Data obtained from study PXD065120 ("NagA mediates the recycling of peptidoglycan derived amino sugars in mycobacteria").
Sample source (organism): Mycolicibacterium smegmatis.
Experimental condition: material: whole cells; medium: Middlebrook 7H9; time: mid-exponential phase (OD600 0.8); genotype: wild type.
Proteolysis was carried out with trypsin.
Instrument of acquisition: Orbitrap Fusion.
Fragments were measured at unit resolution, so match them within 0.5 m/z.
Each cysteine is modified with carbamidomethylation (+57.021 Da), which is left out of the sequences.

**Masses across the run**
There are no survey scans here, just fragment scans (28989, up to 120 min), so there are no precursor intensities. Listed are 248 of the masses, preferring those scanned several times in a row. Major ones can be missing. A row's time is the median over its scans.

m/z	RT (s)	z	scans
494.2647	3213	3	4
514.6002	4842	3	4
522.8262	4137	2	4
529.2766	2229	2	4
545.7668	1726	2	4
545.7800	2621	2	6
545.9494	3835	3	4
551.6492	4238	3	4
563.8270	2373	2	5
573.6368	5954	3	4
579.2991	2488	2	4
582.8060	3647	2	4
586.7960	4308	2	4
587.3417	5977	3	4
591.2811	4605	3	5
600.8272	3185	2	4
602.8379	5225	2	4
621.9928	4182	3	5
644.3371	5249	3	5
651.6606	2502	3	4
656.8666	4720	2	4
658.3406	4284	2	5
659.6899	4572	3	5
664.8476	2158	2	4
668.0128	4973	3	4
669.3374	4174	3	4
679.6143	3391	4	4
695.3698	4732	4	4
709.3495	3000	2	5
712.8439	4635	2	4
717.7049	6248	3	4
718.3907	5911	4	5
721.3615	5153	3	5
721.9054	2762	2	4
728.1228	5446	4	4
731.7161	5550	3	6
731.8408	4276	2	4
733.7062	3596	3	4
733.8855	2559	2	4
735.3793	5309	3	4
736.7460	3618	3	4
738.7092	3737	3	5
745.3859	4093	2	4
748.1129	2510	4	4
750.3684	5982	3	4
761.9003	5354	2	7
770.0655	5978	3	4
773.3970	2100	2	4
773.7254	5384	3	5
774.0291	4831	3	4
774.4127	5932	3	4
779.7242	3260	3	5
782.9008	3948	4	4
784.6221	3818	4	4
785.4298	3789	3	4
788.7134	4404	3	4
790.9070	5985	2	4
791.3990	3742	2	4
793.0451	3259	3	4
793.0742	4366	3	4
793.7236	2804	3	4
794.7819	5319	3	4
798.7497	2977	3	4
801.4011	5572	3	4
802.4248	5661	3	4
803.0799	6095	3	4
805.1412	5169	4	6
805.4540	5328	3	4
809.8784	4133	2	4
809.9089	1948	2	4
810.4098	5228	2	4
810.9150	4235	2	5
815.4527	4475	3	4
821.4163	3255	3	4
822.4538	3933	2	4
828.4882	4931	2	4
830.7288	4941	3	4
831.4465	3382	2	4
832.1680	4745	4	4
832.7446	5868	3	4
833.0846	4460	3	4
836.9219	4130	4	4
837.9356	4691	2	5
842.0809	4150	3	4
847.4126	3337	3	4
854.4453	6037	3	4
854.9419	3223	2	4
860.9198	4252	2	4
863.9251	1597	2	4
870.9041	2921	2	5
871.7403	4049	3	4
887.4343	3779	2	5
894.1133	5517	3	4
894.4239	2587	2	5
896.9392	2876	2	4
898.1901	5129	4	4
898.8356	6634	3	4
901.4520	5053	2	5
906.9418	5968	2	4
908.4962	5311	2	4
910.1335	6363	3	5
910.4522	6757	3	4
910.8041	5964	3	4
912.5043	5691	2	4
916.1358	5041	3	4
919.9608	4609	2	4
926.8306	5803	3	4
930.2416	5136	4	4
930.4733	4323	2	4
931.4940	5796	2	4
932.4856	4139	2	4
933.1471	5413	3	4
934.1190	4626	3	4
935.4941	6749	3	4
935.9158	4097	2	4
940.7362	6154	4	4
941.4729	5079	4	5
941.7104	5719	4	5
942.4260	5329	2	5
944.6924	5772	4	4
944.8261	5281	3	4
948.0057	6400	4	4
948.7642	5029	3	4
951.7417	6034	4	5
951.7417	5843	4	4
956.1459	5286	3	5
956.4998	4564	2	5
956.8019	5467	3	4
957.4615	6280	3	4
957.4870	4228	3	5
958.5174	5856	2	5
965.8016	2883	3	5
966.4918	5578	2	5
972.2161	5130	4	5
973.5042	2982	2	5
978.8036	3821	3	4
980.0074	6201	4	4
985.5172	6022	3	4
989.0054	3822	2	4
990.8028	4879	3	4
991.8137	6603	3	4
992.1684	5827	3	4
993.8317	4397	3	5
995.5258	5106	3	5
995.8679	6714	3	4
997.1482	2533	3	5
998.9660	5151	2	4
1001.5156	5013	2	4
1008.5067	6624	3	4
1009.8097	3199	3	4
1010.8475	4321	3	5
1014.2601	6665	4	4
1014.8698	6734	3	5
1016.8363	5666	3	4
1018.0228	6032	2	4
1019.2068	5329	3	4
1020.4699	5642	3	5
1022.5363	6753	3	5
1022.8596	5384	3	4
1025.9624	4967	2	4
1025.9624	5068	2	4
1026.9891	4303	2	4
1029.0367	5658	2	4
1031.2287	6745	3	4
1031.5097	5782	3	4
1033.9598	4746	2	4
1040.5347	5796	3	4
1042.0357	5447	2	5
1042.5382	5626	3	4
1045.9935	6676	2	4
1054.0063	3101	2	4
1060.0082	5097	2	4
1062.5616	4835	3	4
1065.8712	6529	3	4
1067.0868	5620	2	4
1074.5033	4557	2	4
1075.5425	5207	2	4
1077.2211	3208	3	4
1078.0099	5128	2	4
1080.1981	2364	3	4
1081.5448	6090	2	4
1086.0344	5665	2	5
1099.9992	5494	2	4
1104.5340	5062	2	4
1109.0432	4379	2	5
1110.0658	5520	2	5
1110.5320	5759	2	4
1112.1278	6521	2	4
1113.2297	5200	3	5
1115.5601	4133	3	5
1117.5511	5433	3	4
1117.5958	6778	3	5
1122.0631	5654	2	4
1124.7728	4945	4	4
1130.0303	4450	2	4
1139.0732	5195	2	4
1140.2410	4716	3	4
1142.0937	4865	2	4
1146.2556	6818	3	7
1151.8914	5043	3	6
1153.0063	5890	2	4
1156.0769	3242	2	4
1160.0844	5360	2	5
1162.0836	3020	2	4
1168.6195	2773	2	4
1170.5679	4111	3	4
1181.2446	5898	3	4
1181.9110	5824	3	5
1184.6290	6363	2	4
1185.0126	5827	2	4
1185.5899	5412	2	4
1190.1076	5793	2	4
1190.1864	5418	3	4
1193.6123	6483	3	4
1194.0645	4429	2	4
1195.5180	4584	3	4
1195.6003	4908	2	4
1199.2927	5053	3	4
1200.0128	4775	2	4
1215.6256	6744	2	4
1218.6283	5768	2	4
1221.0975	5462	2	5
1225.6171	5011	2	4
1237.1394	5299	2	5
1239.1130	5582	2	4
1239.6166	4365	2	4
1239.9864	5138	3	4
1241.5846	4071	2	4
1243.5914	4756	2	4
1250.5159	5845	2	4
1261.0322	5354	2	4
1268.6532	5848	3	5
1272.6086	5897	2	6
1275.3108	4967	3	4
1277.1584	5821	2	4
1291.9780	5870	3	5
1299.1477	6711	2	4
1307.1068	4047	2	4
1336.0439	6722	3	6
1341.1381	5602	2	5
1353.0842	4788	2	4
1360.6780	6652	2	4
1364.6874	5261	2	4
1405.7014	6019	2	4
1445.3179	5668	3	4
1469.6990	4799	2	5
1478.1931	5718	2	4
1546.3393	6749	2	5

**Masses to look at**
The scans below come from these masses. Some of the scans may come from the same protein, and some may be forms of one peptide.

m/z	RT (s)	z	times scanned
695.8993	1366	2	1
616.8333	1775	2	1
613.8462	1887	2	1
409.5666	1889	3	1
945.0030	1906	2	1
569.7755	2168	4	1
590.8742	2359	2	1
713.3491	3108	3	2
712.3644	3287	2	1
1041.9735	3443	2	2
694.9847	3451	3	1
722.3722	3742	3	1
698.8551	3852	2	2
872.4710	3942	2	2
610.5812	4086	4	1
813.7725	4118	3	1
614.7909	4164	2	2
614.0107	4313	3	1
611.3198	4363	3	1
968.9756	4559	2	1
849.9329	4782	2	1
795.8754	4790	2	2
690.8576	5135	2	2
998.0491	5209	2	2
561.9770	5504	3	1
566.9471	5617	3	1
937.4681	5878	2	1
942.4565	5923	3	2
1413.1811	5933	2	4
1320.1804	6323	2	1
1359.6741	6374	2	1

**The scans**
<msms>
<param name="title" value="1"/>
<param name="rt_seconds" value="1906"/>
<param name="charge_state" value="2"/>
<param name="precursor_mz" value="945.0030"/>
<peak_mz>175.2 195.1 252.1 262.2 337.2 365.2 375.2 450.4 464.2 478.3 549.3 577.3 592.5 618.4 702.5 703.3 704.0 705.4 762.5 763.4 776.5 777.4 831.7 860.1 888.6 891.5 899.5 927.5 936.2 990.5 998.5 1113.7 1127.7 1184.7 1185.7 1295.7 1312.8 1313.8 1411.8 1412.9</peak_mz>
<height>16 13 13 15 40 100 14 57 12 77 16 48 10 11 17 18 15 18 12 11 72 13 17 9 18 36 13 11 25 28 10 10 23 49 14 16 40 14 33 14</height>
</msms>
Interpretation: LGGHIVQGHVDGTGSVISR (prob. 0.99)
Fragment assignments: y1 175.2; y2 262.2; a4 337.2; b4 365.2; y3 375.2; a5 or b9^2 450.4; b5 478.3; b6 577.3; y6 618.4; y7-17 702.5; b7 705.4; b8 762.5; y8 776.5; y8+i 777.4; y16^2 831.7; y17^2 860.1; y18^2 888.6; y9 891.5; b9 899.5; precursor-18^2 936.2; y10 990.5; b10 998.5; b11 1113.7; y11 1127.7; y12 1184.7; y12+i 1185.7; y13-17 1295.7; y13 1312.8; y13+i 1313.8; y14 1411.8; y14+i 1412.9

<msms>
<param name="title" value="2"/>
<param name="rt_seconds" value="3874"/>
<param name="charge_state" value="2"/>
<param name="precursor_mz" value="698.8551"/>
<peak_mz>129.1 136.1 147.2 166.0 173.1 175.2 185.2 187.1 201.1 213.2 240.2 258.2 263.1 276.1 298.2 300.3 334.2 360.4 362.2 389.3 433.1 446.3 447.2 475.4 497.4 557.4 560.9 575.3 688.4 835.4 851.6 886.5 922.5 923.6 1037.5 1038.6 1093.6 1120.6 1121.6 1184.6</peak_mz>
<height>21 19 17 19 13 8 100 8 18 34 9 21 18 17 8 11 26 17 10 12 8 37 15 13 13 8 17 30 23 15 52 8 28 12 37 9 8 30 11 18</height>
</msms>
Interpretation: LVM[Oxidation]DAYLEGLEK (prob. 0.99)
Fragment assignments: y1-18 129.1; imm(Y) 136.1; y1 147.2; a2 185.2; b2 213.2; y2-18 258.2; y2 276.1; b3 360.4; y3 389.3; y4 446.3; b4 475.4; y5-18 557.4; y5 575.3; y6 688.4; y7 851.6; y8 922.5; y8+i 923.6; y9 1037.5; y9+i 1038.6; a10 1093.6; b10 1121.6; y10 1184.6

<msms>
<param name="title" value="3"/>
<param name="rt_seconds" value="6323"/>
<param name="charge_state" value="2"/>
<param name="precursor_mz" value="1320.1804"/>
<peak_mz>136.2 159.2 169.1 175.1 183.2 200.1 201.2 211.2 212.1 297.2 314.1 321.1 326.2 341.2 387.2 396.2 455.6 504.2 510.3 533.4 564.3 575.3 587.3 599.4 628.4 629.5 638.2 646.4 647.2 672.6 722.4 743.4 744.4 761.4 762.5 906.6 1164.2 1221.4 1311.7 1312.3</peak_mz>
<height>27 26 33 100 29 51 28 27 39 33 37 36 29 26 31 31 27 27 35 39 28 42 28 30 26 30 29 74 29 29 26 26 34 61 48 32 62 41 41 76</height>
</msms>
Interpretation: AQNPNLAALSAAGVSVWLDDLSRDR (prob. 0.90)
Fragment assignments: imm(W) 159.2; y1 175.1; b2-17 183.2; b2 200.1; b3-17 297.2; b3 314.1; y4 533.4; y5-18 628.4; b6 638.2; y5 646.4; y5+i 647.2; y12-18^2 or y12-17^2 722.4; y6-18 743.4; y6 761.4; precursor-18^2 1311.7

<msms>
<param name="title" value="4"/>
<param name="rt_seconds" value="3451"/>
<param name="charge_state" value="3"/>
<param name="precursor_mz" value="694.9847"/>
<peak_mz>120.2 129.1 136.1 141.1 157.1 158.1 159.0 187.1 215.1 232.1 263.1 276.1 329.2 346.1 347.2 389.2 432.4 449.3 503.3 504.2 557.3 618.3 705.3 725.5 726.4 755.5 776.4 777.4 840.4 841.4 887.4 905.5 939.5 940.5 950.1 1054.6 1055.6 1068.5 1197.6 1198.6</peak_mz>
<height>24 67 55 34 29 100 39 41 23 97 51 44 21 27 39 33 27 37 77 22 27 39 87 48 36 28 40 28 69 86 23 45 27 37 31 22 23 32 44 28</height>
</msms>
Interpretation: NACDLLAKEYEASDGVDGR (prob. 0.99)
Fragment assignments: imm(Y) 136.1; y1-18 157.1; a2 158.1; y2-17 215.1; y2 232.1; y3-18 329.2; b3 346.1; y3 347.2; y5 503.3; y5+i 504.2; b5-17 557.3; y6 618.3; y7 705.3; y14^2 755.5; y8 776.4; y9-18 887.4; y9 905.5; y10 1068.5; y11 1197.6; y11+i 1198.6

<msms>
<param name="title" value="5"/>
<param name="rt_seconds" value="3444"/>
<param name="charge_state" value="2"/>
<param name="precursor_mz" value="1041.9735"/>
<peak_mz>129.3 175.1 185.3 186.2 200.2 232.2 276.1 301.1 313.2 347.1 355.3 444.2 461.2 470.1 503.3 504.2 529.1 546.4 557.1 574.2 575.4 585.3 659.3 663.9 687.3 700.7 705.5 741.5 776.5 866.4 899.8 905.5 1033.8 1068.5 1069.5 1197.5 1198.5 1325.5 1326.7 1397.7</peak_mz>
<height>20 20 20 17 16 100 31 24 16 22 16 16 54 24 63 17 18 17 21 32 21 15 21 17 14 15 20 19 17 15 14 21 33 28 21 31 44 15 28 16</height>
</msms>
Same neutral mass as scan 4, at another charge and at about the same time. The peaks in common include that scan's y2, y3, y5, y7, y8, y9, y10 and y11.
Interpretation: NACDLLAKEYEASDGVDGR (prob. 0.99)
Fragment assignments: y1 175.1; b2 186.2; y2 232.2; y3 347.1; b4-17 444.2; b4 461.2; y5 503.3; y5+i 504.2; a5 546.4; b5-17 557.1; b5 574.2; a6 659.3; b6 687.3; y7 705.5; b7-17 741.5; y8 776.5; y9 905.5; y10 1068.5; y10+i 1069.5; y11 1197.5; y12 1325.5

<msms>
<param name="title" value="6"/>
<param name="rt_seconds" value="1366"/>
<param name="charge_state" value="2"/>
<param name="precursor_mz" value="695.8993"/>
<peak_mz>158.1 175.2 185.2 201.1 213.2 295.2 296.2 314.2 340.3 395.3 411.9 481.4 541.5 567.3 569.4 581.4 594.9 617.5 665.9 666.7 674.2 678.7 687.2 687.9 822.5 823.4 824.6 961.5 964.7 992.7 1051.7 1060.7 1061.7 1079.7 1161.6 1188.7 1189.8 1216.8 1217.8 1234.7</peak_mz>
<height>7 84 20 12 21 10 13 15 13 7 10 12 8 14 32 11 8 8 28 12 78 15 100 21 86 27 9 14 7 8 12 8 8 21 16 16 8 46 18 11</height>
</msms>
Interpretation: VLTVRPGTPASHR (prob. 0.99)
Fragment assignments: y1-17 158.1; y1 175.2; a2 185.2; b2 213.2; y2-17 295.2; b3-18 296.2; b3 314.2; b4-18 395.3; y8^2 411.9; a5 541.5; y5 567.3; b5 569.4; precursor-18^2 687.2; y8 822.5; y8+i 823.4; b8 824.6; y9-17 961.5; a10 964.7; b10 992.7; y10-17 1060.7; b11-18 1061.7; b11 1079.7; y11-17 1161.6; a12 1188.7; b12 1216.8; b12+i 1217.8

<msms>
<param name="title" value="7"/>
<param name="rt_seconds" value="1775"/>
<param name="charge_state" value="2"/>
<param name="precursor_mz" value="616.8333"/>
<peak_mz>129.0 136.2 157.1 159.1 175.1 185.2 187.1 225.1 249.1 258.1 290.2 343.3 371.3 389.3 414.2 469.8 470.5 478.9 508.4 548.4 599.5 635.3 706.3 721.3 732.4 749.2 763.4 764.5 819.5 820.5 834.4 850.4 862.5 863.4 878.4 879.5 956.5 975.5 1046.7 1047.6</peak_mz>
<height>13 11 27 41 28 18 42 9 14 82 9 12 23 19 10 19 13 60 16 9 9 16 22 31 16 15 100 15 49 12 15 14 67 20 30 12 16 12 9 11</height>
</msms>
Interpretation: SVAIVGASANTSR (prob. 0.99)
Fragment assignments: y1-18 157.1; a2 159.1; y1 175.1; b2 187.1; b3 258.1; a4 343.3; b4 371.3; y5 548.4; y6 635.3; y7 706.3; y8 763.4; y8+i 764.5; y9 862.5; y9+i 863.4; y10 975.5; y11 1046.7

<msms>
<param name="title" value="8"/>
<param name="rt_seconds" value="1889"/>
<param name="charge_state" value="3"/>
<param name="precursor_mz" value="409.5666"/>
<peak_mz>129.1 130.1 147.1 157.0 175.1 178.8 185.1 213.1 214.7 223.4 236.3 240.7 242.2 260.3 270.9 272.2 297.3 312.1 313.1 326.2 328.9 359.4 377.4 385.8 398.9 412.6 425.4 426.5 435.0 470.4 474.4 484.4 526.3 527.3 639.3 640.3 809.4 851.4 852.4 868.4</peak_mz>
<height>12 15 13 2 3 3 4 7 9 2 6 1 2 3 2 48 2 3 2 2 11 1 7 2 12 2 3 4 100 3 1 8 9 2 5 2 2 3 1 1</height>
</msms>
Interpretation: RRDDLPDVLK (prob. 0.99)
Fragment assignments: a1 or y1-18 129.1; y1-17 130.1; y1 147.1; b3^2 214.7; y2 260.3; b4^2 272.2; b5^2 328.9; b6^2 377.4; b7^2 435.0; b8^2 484.4; b4-17 526.3; b4-17+i 527.3; b5-17 639.3; b5-17+i 640.3; b7-17 851.4; b7-17+i 852.4; b7 868.4

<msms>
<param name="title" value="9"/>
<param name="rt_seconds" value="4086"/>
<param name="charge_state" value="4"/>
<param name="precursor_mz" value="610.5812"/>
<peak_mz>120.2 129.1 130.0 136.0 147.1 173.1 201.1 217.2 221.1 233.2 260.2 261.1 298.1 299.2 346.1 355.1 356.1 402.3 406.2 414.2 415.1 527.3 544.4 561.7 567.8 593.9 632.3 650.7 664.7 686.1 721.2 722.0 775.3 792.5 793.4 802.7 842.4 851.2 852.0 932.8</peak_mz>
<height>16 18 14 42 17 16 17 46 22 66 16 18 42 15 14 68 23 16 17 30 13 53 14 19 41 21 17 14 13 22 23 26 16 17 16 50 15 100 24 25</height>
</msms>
Interpretation: LFDTVYPPGRGPHTSAEVIAALK (prob. 0.90)
Fragment assignments: imm(F) 120.2; y1-18 129.1; imm(Y) 136.0; y1 147.1; a2 233.2; y2 260.2; b2 261.1; y4 402.3; y17^3 567.8; b12^2 650.7; y16^2 802.7; y17^2 851.2; y18^2 932.8

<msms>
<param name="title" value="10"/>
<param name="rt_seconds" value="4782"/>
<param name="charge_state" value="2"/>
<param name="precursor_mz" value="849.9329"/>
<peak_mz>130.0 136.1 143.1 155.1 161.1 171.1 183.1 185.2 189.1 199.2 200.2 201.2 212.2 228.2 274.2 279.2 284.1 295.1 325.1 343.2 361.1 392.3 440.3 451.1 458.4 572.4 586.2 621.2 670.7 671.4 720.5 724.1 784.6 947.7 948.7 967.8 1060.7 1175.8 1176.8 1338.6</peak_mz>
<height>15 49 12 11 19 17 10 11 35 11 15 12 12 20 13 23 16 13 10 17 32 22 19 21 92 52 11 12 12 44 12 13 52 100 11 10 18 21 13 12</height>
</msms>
Interpretation: STGDYDIYLVNPTIK (prob. 0.99)
Fragment assignments: imm(Y) 136.1; a2 161.1; b2-18 171.1; b2 189.1; b3-18 228.2; y3-18 or b4-18 343.2; b4 361.1; y4-18 440.3; y4 458.4; y5 572.4; b6-18 621.2; y6 671.4; y7 784.6; y8 947.7; y8+i 948.7; y9 1060.7; y10 1175.8; y10+i 1176.8; b12 1338.6

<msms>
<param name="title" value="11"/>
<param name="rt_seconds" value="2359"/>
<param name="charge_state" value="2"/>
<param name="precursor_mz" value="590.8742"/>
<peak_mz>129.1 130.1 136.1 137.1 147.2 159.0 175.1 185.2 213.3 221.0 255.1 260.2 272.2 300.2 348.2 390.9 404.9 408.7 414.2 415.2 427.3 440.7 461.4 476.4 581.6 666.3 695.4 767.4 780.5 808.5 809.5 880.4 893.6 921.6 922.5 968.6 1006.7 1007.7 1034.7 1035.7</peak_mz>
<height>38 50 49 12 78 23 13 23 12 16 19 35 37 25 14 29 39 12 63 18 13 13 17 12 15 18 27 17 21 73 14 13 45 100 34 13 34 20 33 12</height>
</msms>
Interpretation: IVDRPNLLIK (prob. 0.99)
Fragment assignments: y1-18 129.1; y1-17 130.1; y1 147.2; a2 185.2; b2 213.3; y2 260.2; a3 300.2; b7^2 404.9; y7^2 427.3; b8^2 461.4; b6 695.4; a7 780.5; b7 808.5; b7+i 809.5; b8 921.6; b8+i 922.5; y8 968.6; b9 1034.7; b9+i 1035.7

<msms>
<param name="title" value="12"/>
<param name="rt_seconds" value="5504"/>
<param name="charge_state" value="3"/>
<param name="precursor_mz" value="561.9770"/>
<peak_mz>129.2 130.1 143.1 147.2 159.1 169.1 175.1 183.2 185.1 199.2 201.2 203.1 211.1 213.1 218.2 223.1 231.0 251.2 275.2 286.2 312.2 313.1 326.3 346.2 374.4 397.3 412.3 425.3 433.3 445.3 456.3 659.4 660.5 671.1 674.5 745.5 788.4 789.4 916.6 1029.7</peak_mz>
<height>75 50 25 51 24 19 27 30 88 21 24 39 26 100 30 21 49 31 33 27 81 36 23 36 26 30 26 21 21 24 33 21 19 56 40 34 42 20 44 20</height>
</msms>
Interpretation: DDLPDVLKETIAVGAK (prob. 0.99)
Fragment assignments: y1-18 129.2; y1 147.2; y2-17 201.2; a2 203.1; b2-18 213.1; y2 218.2; y5^2 223.1; b2 231.0; y3 275.2; y4 374.4; y5 445.3; y7 659.4; y13^2 671.1; y8 788.4; y8+i 789.4; y9 916.6; y10 1029.7

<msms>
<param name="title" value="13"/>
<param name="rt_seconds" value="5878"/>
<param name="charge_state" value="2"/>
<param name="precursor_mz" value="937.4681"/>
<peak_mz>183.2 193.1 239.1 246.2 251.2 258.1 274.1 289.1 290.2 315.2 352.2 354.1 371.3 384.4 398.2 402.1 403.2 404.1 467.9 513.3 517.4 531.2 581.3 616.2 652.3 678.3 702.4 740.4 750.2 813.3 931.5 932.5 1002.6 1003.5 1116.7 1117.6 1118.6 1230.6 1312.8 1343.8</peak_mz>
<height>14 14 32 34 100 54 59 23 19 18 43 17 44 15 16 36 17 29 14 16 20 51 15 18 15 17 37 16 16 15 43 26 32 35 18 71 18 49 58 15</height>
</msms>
Interpretation: SWQELLDATQGQLDAAK (prob. 0.99)
Fragment assignments: a2 246.2; b2 274.1; y3 289.1; b3 402.1; y4 404.1; b4-18 513.3; y5 517.4; b4 531.2; a5 or y12^2 616.2; y7 702.4; b6-17 740.4; y8-17 813.3; y9 931.5; y9+i 932.5; y10 1002.6; y11 1117.6; y11+i 1118.6; y12 1230.6; y13 1343.8

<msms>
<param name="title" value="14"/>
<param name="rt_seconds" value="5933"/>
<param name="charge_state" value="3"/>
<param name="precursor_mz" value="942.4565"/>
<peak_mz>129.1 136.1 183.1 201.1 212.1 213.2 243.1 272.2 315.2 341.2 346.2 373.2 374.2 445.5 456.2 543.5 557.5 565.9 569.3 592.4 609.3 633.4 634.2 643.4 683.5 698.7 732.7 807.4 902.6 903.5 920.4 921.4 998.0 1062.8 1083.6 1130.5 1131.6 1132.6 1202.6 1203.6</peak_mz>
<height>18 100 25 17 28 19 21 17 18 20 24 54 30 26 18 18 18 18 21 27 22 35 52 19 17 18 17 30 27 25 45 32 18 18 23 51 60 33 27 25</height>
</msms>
Interpretation: NPEYSDTLYVTELVAPNTVNTMPEK (prob. 0.90)
Fragment assignments: y1-18 129.1; imm(Y) 136.1; b2 212.1; b3 341.2; y3 373.2; y10^2 565.9; b7 807.4; b8 920.4; b8+i 921.4; b9 1083.6; y10 1130.5

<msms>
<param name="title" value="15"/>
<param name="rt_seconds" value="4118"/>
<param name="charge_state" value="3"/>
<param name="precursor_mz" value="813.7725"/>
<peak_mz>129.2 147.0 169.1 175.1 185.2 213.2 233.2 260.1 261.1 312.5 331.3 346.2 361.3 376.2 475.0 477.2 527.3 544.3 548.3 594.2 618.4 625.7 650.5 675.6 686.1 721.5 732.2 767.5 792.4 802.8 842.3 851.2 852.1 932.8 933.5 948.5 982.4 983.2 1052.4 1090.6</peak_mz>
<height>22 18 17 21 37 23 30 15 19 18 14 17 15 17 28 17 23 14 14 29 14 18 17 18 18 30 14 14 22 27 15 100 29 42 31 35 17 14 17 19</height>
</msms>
Same neutral mass as scan 9, at another charge. Recurring here: scan 9's b2, y1, y2, y16^2, y17^2 and y18^2.
Interpretation: LFDTVYPPGRGPHTSAEVIAALK (prob. 0.99)
Fragment assignments: y1-18 129.2; y1 147.0; a2 233.2; y2 260.1; b2 261.1; y3 331.3; b3 376.2; b4 477.2; a5 548.3; y16^2 802.8; y17^2 851.2; y18^2 932.8; b8 933.5; y19^2 982.4; b21^2 or y21^2 1090.6

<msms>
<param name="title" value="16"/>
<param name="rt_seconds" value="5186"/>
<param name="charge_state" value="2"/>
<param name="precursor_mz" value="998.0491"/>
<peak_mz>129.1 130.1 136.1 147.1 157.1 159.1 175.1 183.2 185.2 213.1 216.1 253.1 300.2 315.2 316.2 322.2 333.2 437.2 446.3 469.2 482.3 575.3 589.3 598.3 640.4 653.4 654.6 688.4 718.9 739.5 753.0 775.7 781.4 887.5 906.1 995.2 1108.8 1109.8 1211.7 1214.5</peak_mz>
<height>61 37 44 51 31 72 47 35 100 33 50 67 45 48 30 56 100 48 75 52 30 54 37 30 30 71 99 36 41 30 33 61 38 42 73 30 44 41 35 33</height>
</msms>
Interpretation: LAHDTDKTILQAIELWK (prob. 0.99)
Fragment assignments: y1-18 129.1; y1 147.1; a2 157.1; imm(W) 159.1; b2 185.2; y2-18 315.2; b3 322.2; y2 333.2; b4 437.2; y3 446.3; y4 575.3; b6 653.4; y5 688.4; b7 781.4; y7 887.5; y15^2 906.1; y10 1214.5

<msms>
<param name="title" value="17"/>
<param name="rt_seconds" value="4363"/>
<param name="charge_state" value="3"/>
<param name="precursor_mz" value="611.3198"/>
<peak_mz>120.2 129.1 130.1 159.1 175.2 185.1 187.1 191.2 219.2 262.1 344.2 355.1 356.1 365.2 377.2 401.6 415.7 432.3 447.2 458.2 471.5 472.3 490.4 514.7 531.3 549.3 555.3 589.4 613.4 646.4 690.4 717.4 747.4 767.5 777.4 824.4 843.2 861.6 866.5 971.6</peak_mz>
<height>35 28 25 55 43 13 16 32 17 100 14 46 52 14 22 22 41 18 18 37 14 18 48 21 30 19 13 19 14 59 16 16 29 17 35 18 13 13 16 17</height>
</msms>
Interpretation: FAGGLHLAGFNTGVIDSR (prob. 0.99)
Fragment assignments: imm(F) 120.2; y1 175.2; a2 191.2; b2 219.2; y2 262.1; y3 377.2; y4-18 472.3; y4 490.4; a6 555.3; y5 589.4; b13-18^2 613.4; y6 646.4; y7 747.4; b8 767.5; b9 824.4; y17^2 843.2; y8 861.6; b10 971.6

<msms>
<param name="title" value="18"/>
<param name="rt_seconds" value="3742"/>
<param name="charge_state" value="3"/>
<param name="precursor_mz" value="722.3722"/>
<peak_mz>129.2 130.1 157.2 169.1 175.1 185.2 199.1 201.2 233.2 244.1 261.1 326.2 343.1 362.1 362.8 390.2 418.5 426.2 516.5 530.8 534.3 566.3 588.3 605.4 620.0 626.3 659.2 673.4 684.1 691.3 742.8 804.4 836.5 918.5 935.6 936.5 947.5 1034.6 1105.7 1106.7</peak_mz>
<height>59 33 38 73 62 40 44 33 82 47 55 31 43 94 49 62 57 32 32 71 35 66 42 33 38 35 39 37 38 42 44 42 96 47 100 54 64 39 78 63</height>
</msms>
Interpretation: M[Oxidation]LESQVDQIAVVIPAHNER (prob. 0.99)
Fragment assignments: y1-18 157.2; y1 175.1; a2 233.2; b2 261.1; a3 or y6^2 362.1; b3 390.2; b9^2 530.8; b10^2 566.3; b5 605.4; y5 626.3; y7 836.5; y8 935.6; y8+i 936.5; b8 947.5; y9 1034.6; y10 1105.7; y10+i 1106.7

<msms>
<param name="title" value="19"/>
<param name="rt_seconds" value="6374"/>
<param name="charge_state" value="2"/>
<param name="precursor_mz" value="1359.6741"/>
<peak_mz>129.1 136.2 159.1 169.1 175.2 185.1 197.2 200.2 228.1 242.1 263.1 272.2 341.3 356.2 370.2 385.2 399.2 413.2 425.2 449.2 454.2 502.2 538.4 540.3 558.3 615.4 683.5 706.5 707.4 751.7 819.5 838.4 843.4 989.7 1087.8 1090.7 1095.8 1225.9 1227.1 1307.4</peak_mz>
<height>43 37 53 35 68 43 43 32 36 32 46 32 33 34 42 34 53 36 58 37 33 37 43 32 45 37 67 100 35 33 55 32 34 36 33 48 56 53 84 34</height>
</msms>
Interpretation: VYVADYSGQVNAFDVAAELPALYSR (prob. 0.90)
Fragment assignments: imm(Y) 136.2; y1 175.2; b2 263.1; y3 425.2; y4 538.4; y6 706.5; y6+i 707.4; y7 819.5; y10 1090.7

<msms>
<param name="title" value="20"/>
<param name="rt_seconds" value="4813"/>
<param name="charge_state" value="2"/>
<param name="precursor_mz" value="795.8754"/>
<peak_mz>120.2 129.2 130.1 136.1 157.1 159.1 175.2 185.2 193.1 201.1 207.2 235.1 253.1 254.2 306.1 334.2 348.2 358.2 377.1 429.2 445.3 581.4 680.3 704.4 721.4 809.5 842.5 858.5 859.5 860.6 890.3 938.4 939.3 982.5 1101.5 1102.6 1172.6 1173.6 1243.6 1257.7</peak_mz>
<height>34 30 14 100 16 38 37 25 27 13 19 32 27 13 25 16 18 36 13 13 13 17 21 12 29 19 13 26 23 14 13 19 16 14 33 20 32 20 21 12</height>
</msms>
Interpretation: LAYAAYEEVFGSDR (prob. 0.99)
Fragment assignments: imm(F) 120.2; imm(Y) 136.1; a2 or y1-18 157.1; y1 175.2; b2 185.2; b3 348.2; y3 377.1; y5 581.4; y6 680.3; y7 809.5; y8 938.4; y9 1101.5; y9+i 1102.6; y10 1172.6; y10+i 1173.6; y11 1243.6

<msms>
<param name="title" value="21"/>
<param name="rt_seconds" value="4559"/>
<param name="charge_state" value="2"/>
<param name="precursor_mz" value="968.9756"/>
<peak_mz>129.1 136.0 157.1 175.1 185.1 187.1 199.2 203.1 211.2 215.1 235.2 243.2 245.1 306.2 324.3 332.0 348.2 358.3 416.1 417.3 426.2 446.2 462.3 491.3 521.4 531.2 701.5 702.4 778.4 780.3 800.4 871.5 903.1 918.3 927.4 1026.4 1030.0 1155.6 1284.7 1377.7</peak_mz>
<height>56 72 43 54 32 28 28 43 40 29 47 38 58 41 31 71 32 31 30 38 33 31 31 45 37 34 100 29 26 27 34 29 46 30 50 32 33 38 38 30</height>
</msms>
Compared with scan 20, the neutral mass is about 346.20 Da heavier. The peaks in common include that scan's b2 and b3. Shifted by that mass: that scan's y1 to 521.4 (y4 here), y5 to 927.4 (y8 here), y6 to 1026.4 (y9 here), y7 to 1155.6 (y10 here), y8 to 1284.7 (y11 here).
Interpretation: LAYAAYEEVFGSDRFAK (prob. 0.99)
Fragment assignments: y1-18 129.1; imm(Y) 136.0; a2 157.1; b2 185.1; b3 348.2; y4 521.4; y7 780.3; y8 927.4; y9 1026.4; y10 1155.6; y11 1284.7

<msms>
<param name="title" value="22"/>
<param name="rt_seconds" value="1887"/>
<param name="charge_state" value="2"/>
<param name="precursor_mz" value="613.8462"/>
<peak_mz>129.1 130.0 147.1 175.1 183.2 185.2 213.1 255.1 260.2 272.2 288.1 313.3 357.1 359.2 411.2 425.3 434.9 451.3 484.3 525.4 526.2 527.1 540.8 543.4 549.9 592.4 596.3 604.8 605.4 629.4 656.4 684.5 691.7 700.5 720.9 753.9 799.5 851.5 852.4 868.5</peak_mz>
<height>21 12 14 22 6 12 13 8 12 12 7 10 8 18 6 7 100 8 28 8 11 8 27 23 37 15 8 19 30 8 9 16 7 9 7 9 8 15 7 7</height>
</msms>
The same neutral mass as scan 8, in a different charge state and at about the same time. Shared peaks include scan 8's b7, b7^2, b8^2, y1 and y2.
Interpretation: RRDDLPDVLK (prob. 0.99)
Fragment assignments: a1 or y1-18 129.1; y1 147.1; y2 260.2; b2 313.3; y3 359.2; b3-17 411.2; b7^2 434.9; b8^2 484.3; b4-18 525.4; b4-17 526.2; b9^2 540.8; b4 543.4; precursor-18^2 604.8; b5 656.4; y6 684.5; y7 799.5; b7-17 851.5; b7-17+i 852.4; b7 868.5

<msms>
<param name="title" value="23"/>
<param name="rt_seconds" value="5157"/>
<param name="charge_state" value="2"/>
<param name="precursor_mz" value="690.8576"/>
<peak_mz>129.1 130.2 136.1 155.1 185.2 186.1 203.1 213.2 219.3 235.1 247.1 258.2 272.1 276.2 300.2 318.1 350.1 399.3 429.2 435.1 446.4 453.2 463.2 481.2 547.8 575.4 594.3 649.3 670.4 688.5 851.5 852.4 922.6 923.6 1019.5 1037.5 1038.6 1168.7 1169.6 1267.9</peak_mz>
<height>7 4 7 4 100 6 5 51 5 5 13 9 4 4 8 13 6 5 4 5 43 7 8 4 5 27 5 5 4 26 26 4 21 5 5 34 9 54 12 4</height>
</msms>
Compared with scan 2, this peptide measures about 15.99 Da lighter. The peaks in common include that scan's b2, y2, y4, y5, y6, y7, y8 and y9. Moved by the same mass: scan 2's y10 to 1168.7.
Interpretation: LVMDAYLEGLEK (prob. 0.99)
Fragment assignments: y1-18 129.1; imm(Y) 136.1; a2 185.2; b2 213.2; y2-18 258.2; y2 276.2; y4 446.4; y5 575.4; y6-18 670.4; y6 688.5; y7 851.5; y7+i 852.4; y8 922.6; y8+i 923.6; y9 1037.5; y9+i 1038.6; y10 1168.7; y10+i 1169.6

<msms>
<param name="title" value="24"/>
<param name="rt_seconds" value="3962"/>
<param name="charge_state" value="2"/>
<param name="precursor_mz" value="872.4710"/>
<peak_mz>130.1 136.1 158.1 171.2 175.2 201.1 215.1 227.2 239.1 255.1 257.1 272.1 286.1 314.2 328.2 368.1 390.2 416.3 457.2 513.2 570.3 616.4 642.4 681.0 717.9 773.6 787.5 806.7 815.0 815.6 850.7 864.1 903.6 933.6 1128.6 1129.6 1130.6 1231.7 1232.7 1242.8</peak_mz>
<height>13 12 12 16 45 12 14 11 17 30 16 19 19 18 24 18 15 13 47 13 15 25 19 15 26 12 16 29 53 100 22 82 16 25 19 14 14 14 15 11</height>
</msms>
Interpretation: DRLQTGNLTELINTR (prob. 0.99)
Fragment assignments: y1-17 158.1; y1 175.2; b2-17 255.1; b2 272.1; b3-17 368.1; y3 390.2; b4 513.2; y5 616.4; y14^2 815.0; b10 1128.6; b10+i 1129.6; y10 1130.6; y11 1231.7

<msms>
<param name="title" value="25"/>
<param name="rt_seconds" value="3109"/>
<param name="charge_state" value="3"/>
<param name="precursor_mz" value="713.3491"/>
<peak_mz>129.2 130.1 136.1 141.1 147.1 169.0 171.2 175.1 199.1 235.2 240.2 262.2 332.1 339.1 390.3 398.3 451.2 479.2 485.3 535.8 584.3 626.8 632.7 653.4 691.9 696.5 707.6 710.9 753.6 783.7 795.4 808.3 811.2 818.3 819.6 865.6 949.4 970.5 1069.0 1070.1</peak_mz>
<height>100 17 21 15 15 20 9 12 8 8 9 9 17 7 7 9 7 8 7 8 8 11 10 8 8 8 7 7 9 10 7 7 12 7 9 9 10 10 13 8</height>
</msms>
Interpretation: IKPAYFTDDEYYEKLDK (prob. 0.99)
Fragment assignments: y1-18 129.2; imm(Y) 136.1; y1 147.1; y2 262.2; b3 339.1; y6^2 398.3; y4-18 485.3; precursor-18^3 707.6; y12^2 783.7; y6 795.4; b13^2 818.3; y15^2 949.4

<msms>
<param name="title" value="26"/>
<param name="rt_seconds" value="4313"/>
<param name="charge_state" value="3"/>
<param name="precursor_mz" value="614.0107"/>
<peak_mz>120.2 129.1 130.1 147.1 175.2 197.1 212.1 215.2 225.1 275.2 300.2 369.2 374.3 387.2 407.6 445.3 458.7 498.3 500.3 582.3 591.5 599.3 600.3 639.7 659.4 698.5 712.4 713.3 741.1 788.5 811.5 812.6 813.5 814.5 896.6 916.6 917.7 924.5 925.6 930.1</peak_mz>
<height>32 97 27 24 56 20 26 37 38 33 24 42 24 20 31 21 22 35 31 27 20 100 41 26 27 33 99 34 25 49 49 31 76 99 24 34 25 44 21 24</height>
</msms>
Compared with scan 12, this peptide measures about 156.10 Da heavier. Shared peaks include scan 12's y1, y3, y4, y5, y7, y8 and y9. Shifted by that mass: that scan's b2 to 387.2 (b3 here).
Interpretation: RDDLPDVLKETIAVGAK (prob. 0.99)
Fragment assignments: a1 or y1-18 129.1; y1 147.1; y3 275.2; b3-18 369.2; y4 374.3; b3 387.2; y5 445.3; y9^2 458.7; b4 500.3; b10-18^2 582.3; b10^2 591.5; y7 659.4; b12^2 698.5; b6 712.4; b6+i 713.3; y8 788.5; b7 811.5; b7+i 812.6; y9 916.6; y9+i 917.7; b8 924.5; b8+i 925.6

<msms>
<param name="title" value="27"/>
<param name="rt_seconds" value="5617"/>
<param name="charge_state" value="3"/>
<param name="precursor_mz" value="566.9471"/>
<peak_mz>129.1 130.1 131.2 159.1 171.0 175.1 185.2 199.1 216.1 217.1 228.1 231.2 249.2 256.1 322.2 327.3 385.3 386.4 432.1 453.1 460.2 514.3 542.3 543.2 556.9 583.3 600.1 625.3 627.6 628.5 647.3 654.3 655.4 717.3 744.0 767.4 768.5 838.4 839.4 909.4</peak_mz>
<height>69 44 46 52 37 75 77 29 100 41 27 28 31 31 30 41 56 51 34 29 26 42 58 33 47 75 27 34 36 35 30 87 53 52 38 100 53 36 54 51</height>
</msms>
Interpretation: TNPSAATM[Oxidation]AALANFFR (prob. 0.99)
Fragment assignments: y1 175.1; b2-17 199.1; b2 216.1; y2 322.2; b5-18 453.1; b6 542.3; y4 583.3; b7-18 625.3; y5 654.3; y6 767.4; y6+i 768.5; y7 838.4; y8 909.4

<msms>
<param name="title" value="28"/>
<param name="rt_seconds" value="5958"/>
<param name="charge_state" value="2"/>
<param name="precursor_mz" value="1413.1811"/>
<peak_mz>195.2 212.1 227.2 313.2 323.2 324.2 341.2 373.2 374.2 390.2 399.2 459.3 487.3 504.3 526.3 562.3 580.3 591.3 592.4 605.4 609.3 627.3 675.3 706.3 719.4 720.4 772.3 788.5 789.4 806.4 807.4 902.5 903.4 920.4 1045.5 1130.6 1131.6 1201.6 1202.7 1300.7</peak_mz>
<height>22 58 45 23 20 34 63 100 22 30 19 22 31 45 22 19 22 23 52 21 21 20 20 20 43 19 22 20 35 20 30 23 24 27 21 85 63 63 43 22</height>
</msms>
Same neutral mass as scan 14, in a different charge state and at about the same time. The peaks in common include scan 14's b2, b3, b7, b8, y3 and y10.
Interpretation: NPEYSDTLYVTELVAPNTVNTMPEK (prob. 0.99)
Fragment assignments: b2-17 195.2; b2 212.1; a3 313.2; b3-18 323.2; b3-17 324.2; b3 341.2; y3 373.2; y3+i 374.2; b4-17 or y4-17 487.3; y4 or b4 504.3; b5 591.3; y5 605.4; b6 706.3; y6 719.4; y6+i 720.4; b7-18 789.4; b7 807.4; y8-17 or b8-18 902.5; b8-17 903.4; b8 920.4; y10 1130.6; y10+i 1131.6; y11 1201.6; y11+i 1202.7; y12 1300.7

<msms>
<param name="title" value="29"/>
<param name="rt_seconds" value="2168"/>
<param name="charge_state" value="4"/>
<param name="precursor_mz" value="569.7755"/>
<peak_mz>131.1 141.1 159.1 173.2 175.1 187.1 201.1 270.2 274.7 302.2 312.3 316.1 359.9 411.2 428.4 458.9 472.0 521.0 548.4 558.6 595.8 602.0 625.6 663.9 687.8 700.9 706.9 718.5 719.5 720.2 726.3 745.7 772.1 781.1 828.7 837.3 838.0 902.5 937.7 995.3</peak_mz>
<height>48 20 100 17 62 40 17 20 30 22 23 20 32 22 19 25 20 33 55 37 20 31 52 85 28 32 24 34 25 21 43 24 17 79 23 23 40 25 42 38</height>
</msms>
Interpretation: TGEDAELADRFESHGLHVHR (prob. 0.99)
Fragment assignments: a2 131.1; b2-18 141.1; b2 159.1; y1 175.1; b3-18 270.2; y4^2 274.7; b6^2 302.2; y2 312.3; y6^2 359.9; y3 411.2; y7^2 428.4; y11^3 458.9; y8^2 472.0; y13^3 or b10-18^2 521.0; y4 548.4; y14^3 558.6; y15^3 602.0; y16^3 625.6; y17^3 663.9; y11^2 687.8; y18^3 706.9; y6 718.5; y12^2 745.7; y13-18^2 772.1; y13^2 781.1; y14-18^2 828.7; y14^2 837.3; y16^2 937.7; y17^2 995.3

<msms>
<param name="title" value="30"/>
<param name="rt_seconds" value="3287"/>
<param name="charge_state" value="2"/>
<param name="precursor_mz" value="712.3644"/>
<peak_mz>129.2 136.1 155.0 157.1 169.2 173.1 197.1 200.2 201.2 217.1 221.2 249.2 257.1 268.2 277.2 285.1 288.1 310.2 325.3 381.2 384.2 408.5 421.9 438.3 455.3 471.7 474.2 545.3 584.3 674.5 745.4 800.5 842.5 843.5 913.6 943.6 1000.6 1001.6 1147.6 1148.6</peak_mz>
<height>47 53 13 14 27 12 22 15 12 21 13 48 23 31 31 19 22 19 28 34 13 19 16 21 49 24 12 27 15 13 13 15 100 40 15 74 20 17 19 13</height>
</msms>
Interpretation: LYFSAPAEAPTTR (prob. 0.99)
Fragment assignments: imm(Y) 136.1; y1-18 157.1; a2 249.2; b2 277.2; y8^2 421.9; y4 474.2; y5 545.3; y6 674.5; y7 745.4; y8 842.5; y8+i 843.5; y9 913.6; y10 1000.6; y11 1147.6; b11 1148.6

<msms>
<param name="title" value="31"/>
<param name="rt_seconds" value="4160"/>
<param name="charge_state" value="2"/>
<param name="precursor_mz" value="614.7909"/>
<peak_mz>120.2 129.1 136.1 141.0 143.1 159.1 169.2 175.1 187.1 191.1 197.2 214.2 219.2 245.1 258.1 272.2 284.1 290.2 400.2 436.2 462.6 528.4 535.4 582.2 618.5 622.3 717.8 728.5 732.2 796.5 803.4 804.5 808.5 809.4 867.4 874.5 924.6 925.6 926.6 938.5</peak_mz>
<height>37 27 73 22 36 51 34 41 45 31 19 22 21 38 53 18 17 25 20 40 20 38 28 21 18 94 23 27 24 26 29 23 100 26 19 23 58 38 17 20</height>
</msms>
Interpretation: ADAYWSVGGFR (prob. 0.99)
Fragment assignments: imm(F) 120.2; imm(Y) 136.1; y1 175.1; b2 187.1; b3 258.1; y4 436.2; y5 535.4; y6 622.3; y7 808.5; y7+i 809.4

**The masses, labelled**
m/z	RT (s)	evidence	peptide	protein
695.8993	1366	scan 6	VLTVRPGTPASHR	ung
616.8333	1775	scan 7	SVAIVGASANTSR	CoA binding domain protein (I7FVU5)
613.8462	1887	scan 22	RRDDLPDVLK	CoA binding domain protein (I7FVU5)
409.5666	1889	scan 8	RRDDLPDVLK	CoA binding domain protein (I7FVU5)
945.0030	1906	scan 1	LGGHIVQGHVDGTGSVISR	ribE
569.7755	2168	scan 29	TGEDAELADRFESHGLHVHR	4,4'-diaponeurosporenoate glycosyltransferase (A0QRF4)
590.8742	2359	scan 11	IVDRPNLLIK	tal
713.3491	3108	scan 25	IKPAYFTDDEYYEKLDK	Nucleoid-associated protein EspR (A0R656)
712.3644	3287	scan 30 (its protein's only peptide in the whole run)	LYFSAPAEAPTTR	Fe-S metabolism associated SufE (I7F9I1) (rests on one peptide)
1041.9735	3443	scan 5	NACDLLAKEYEASDGVDGR	tal
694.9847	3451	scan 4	NACDLLAKEYEASDGVDGR	tal
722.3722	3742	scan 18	M[Oxidation]LESQVDQIAVVIPAHNER	4,4'-diaponeurosporenoate glycosyltransferase (A0QRF4)
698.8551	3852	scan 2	LVM[Oxidation]DAYLEGLEK	tal
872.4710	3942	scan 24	DRLQTGNLTELINTR	tal
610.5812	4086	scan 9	LFDTVYPPGRGPHTSAEVIAALK	Nucleoid-associated protein EspR (A0R656)
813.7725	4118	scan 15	LFDTVYPPGRGPHTSAEVIAALK	Nucleoid-associated protein EspR (A0R656)
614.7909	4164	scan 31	ADAYWSVGGFR	4,4'-diaponeurosporenoate glycosyltransferase (A0QRF4)
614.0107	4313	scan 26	RDDLPDVLKETIAVGAK	CoA binding domain protein (I7FVU5)
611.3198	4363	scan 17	FAGGLHLAGFNTGVIDSR	CoA binding domain protein (I7FVU5)
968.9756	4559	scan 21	LAYAAYEEVFGSDRFAK	tal
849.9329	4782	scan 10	STGDYDIYLVNPTIK	CoA binding domain protein (I7FVU5)
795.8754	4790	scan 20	LAYAAYEEVFGSDR	tal
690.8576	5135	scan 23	LVMDAYLEGLEK	tal
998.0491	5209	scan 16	LAHDTDKTILQAIELWK	tal
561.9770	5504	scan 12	DDLPDVLKETIAVGAK	CoA binding domain protein (I7FVU5)
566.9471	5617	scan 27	TNPSAATM[Oxidation]AALANFFR	Nucleoid-associated protein EspR (A0R656)
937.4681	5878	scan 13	SWQELLDATQGQLDAAK	tal
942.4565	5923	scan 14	NPEYSDTLYVTELVAPNTVNTMPEK	tal
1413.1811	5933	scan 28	NPEYSDTLYVTELVAPNTVNTMPEK	tal
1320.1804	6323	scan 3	AQNPNLAALSAAGVSVWLDDLSRDR	tal
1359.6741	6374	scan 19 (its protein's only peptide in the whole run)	VYVADYSGQVNAFDVAAELPALYSR	MSMEG_5308 (rests on one peptide)

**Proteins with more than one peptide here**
- Scans 2, 3, 4, 5, 11, 13, 14, 16, 20, 21, 23, 24 and 28: 10 peptides of Transaldolase (tal, A0QWX9). These scans cover residues 2-39, 89-107, 116-142, 176-187, 239-255, 275-299 and 354-370 of its 371 residues.
- Scans 7, 8, 10, 12, 17, 22 and 26: 6 peptides of CoA binding domain protein (MSMEI_0231, I7FVU5). These scans cover residues 16-28, 39-53, 79-96 and 133-150 of its 156 residues.
- Scans 9, 15, 25 and 27: 3 peptides of Nucleoid-associated protein EspR (MSMEG_6431, A0R656). These scans cover residues 20-42 and 62-94 of its 142 residues.
- Scans 18, 29 and 31: 3 peptides of 4,4'-diaponeurosporenoate glycosyltransferase (MSMEG_1097, A0QRF4). These scans cover residues 1-19, 154-164 and 168-187 of its 227 residues.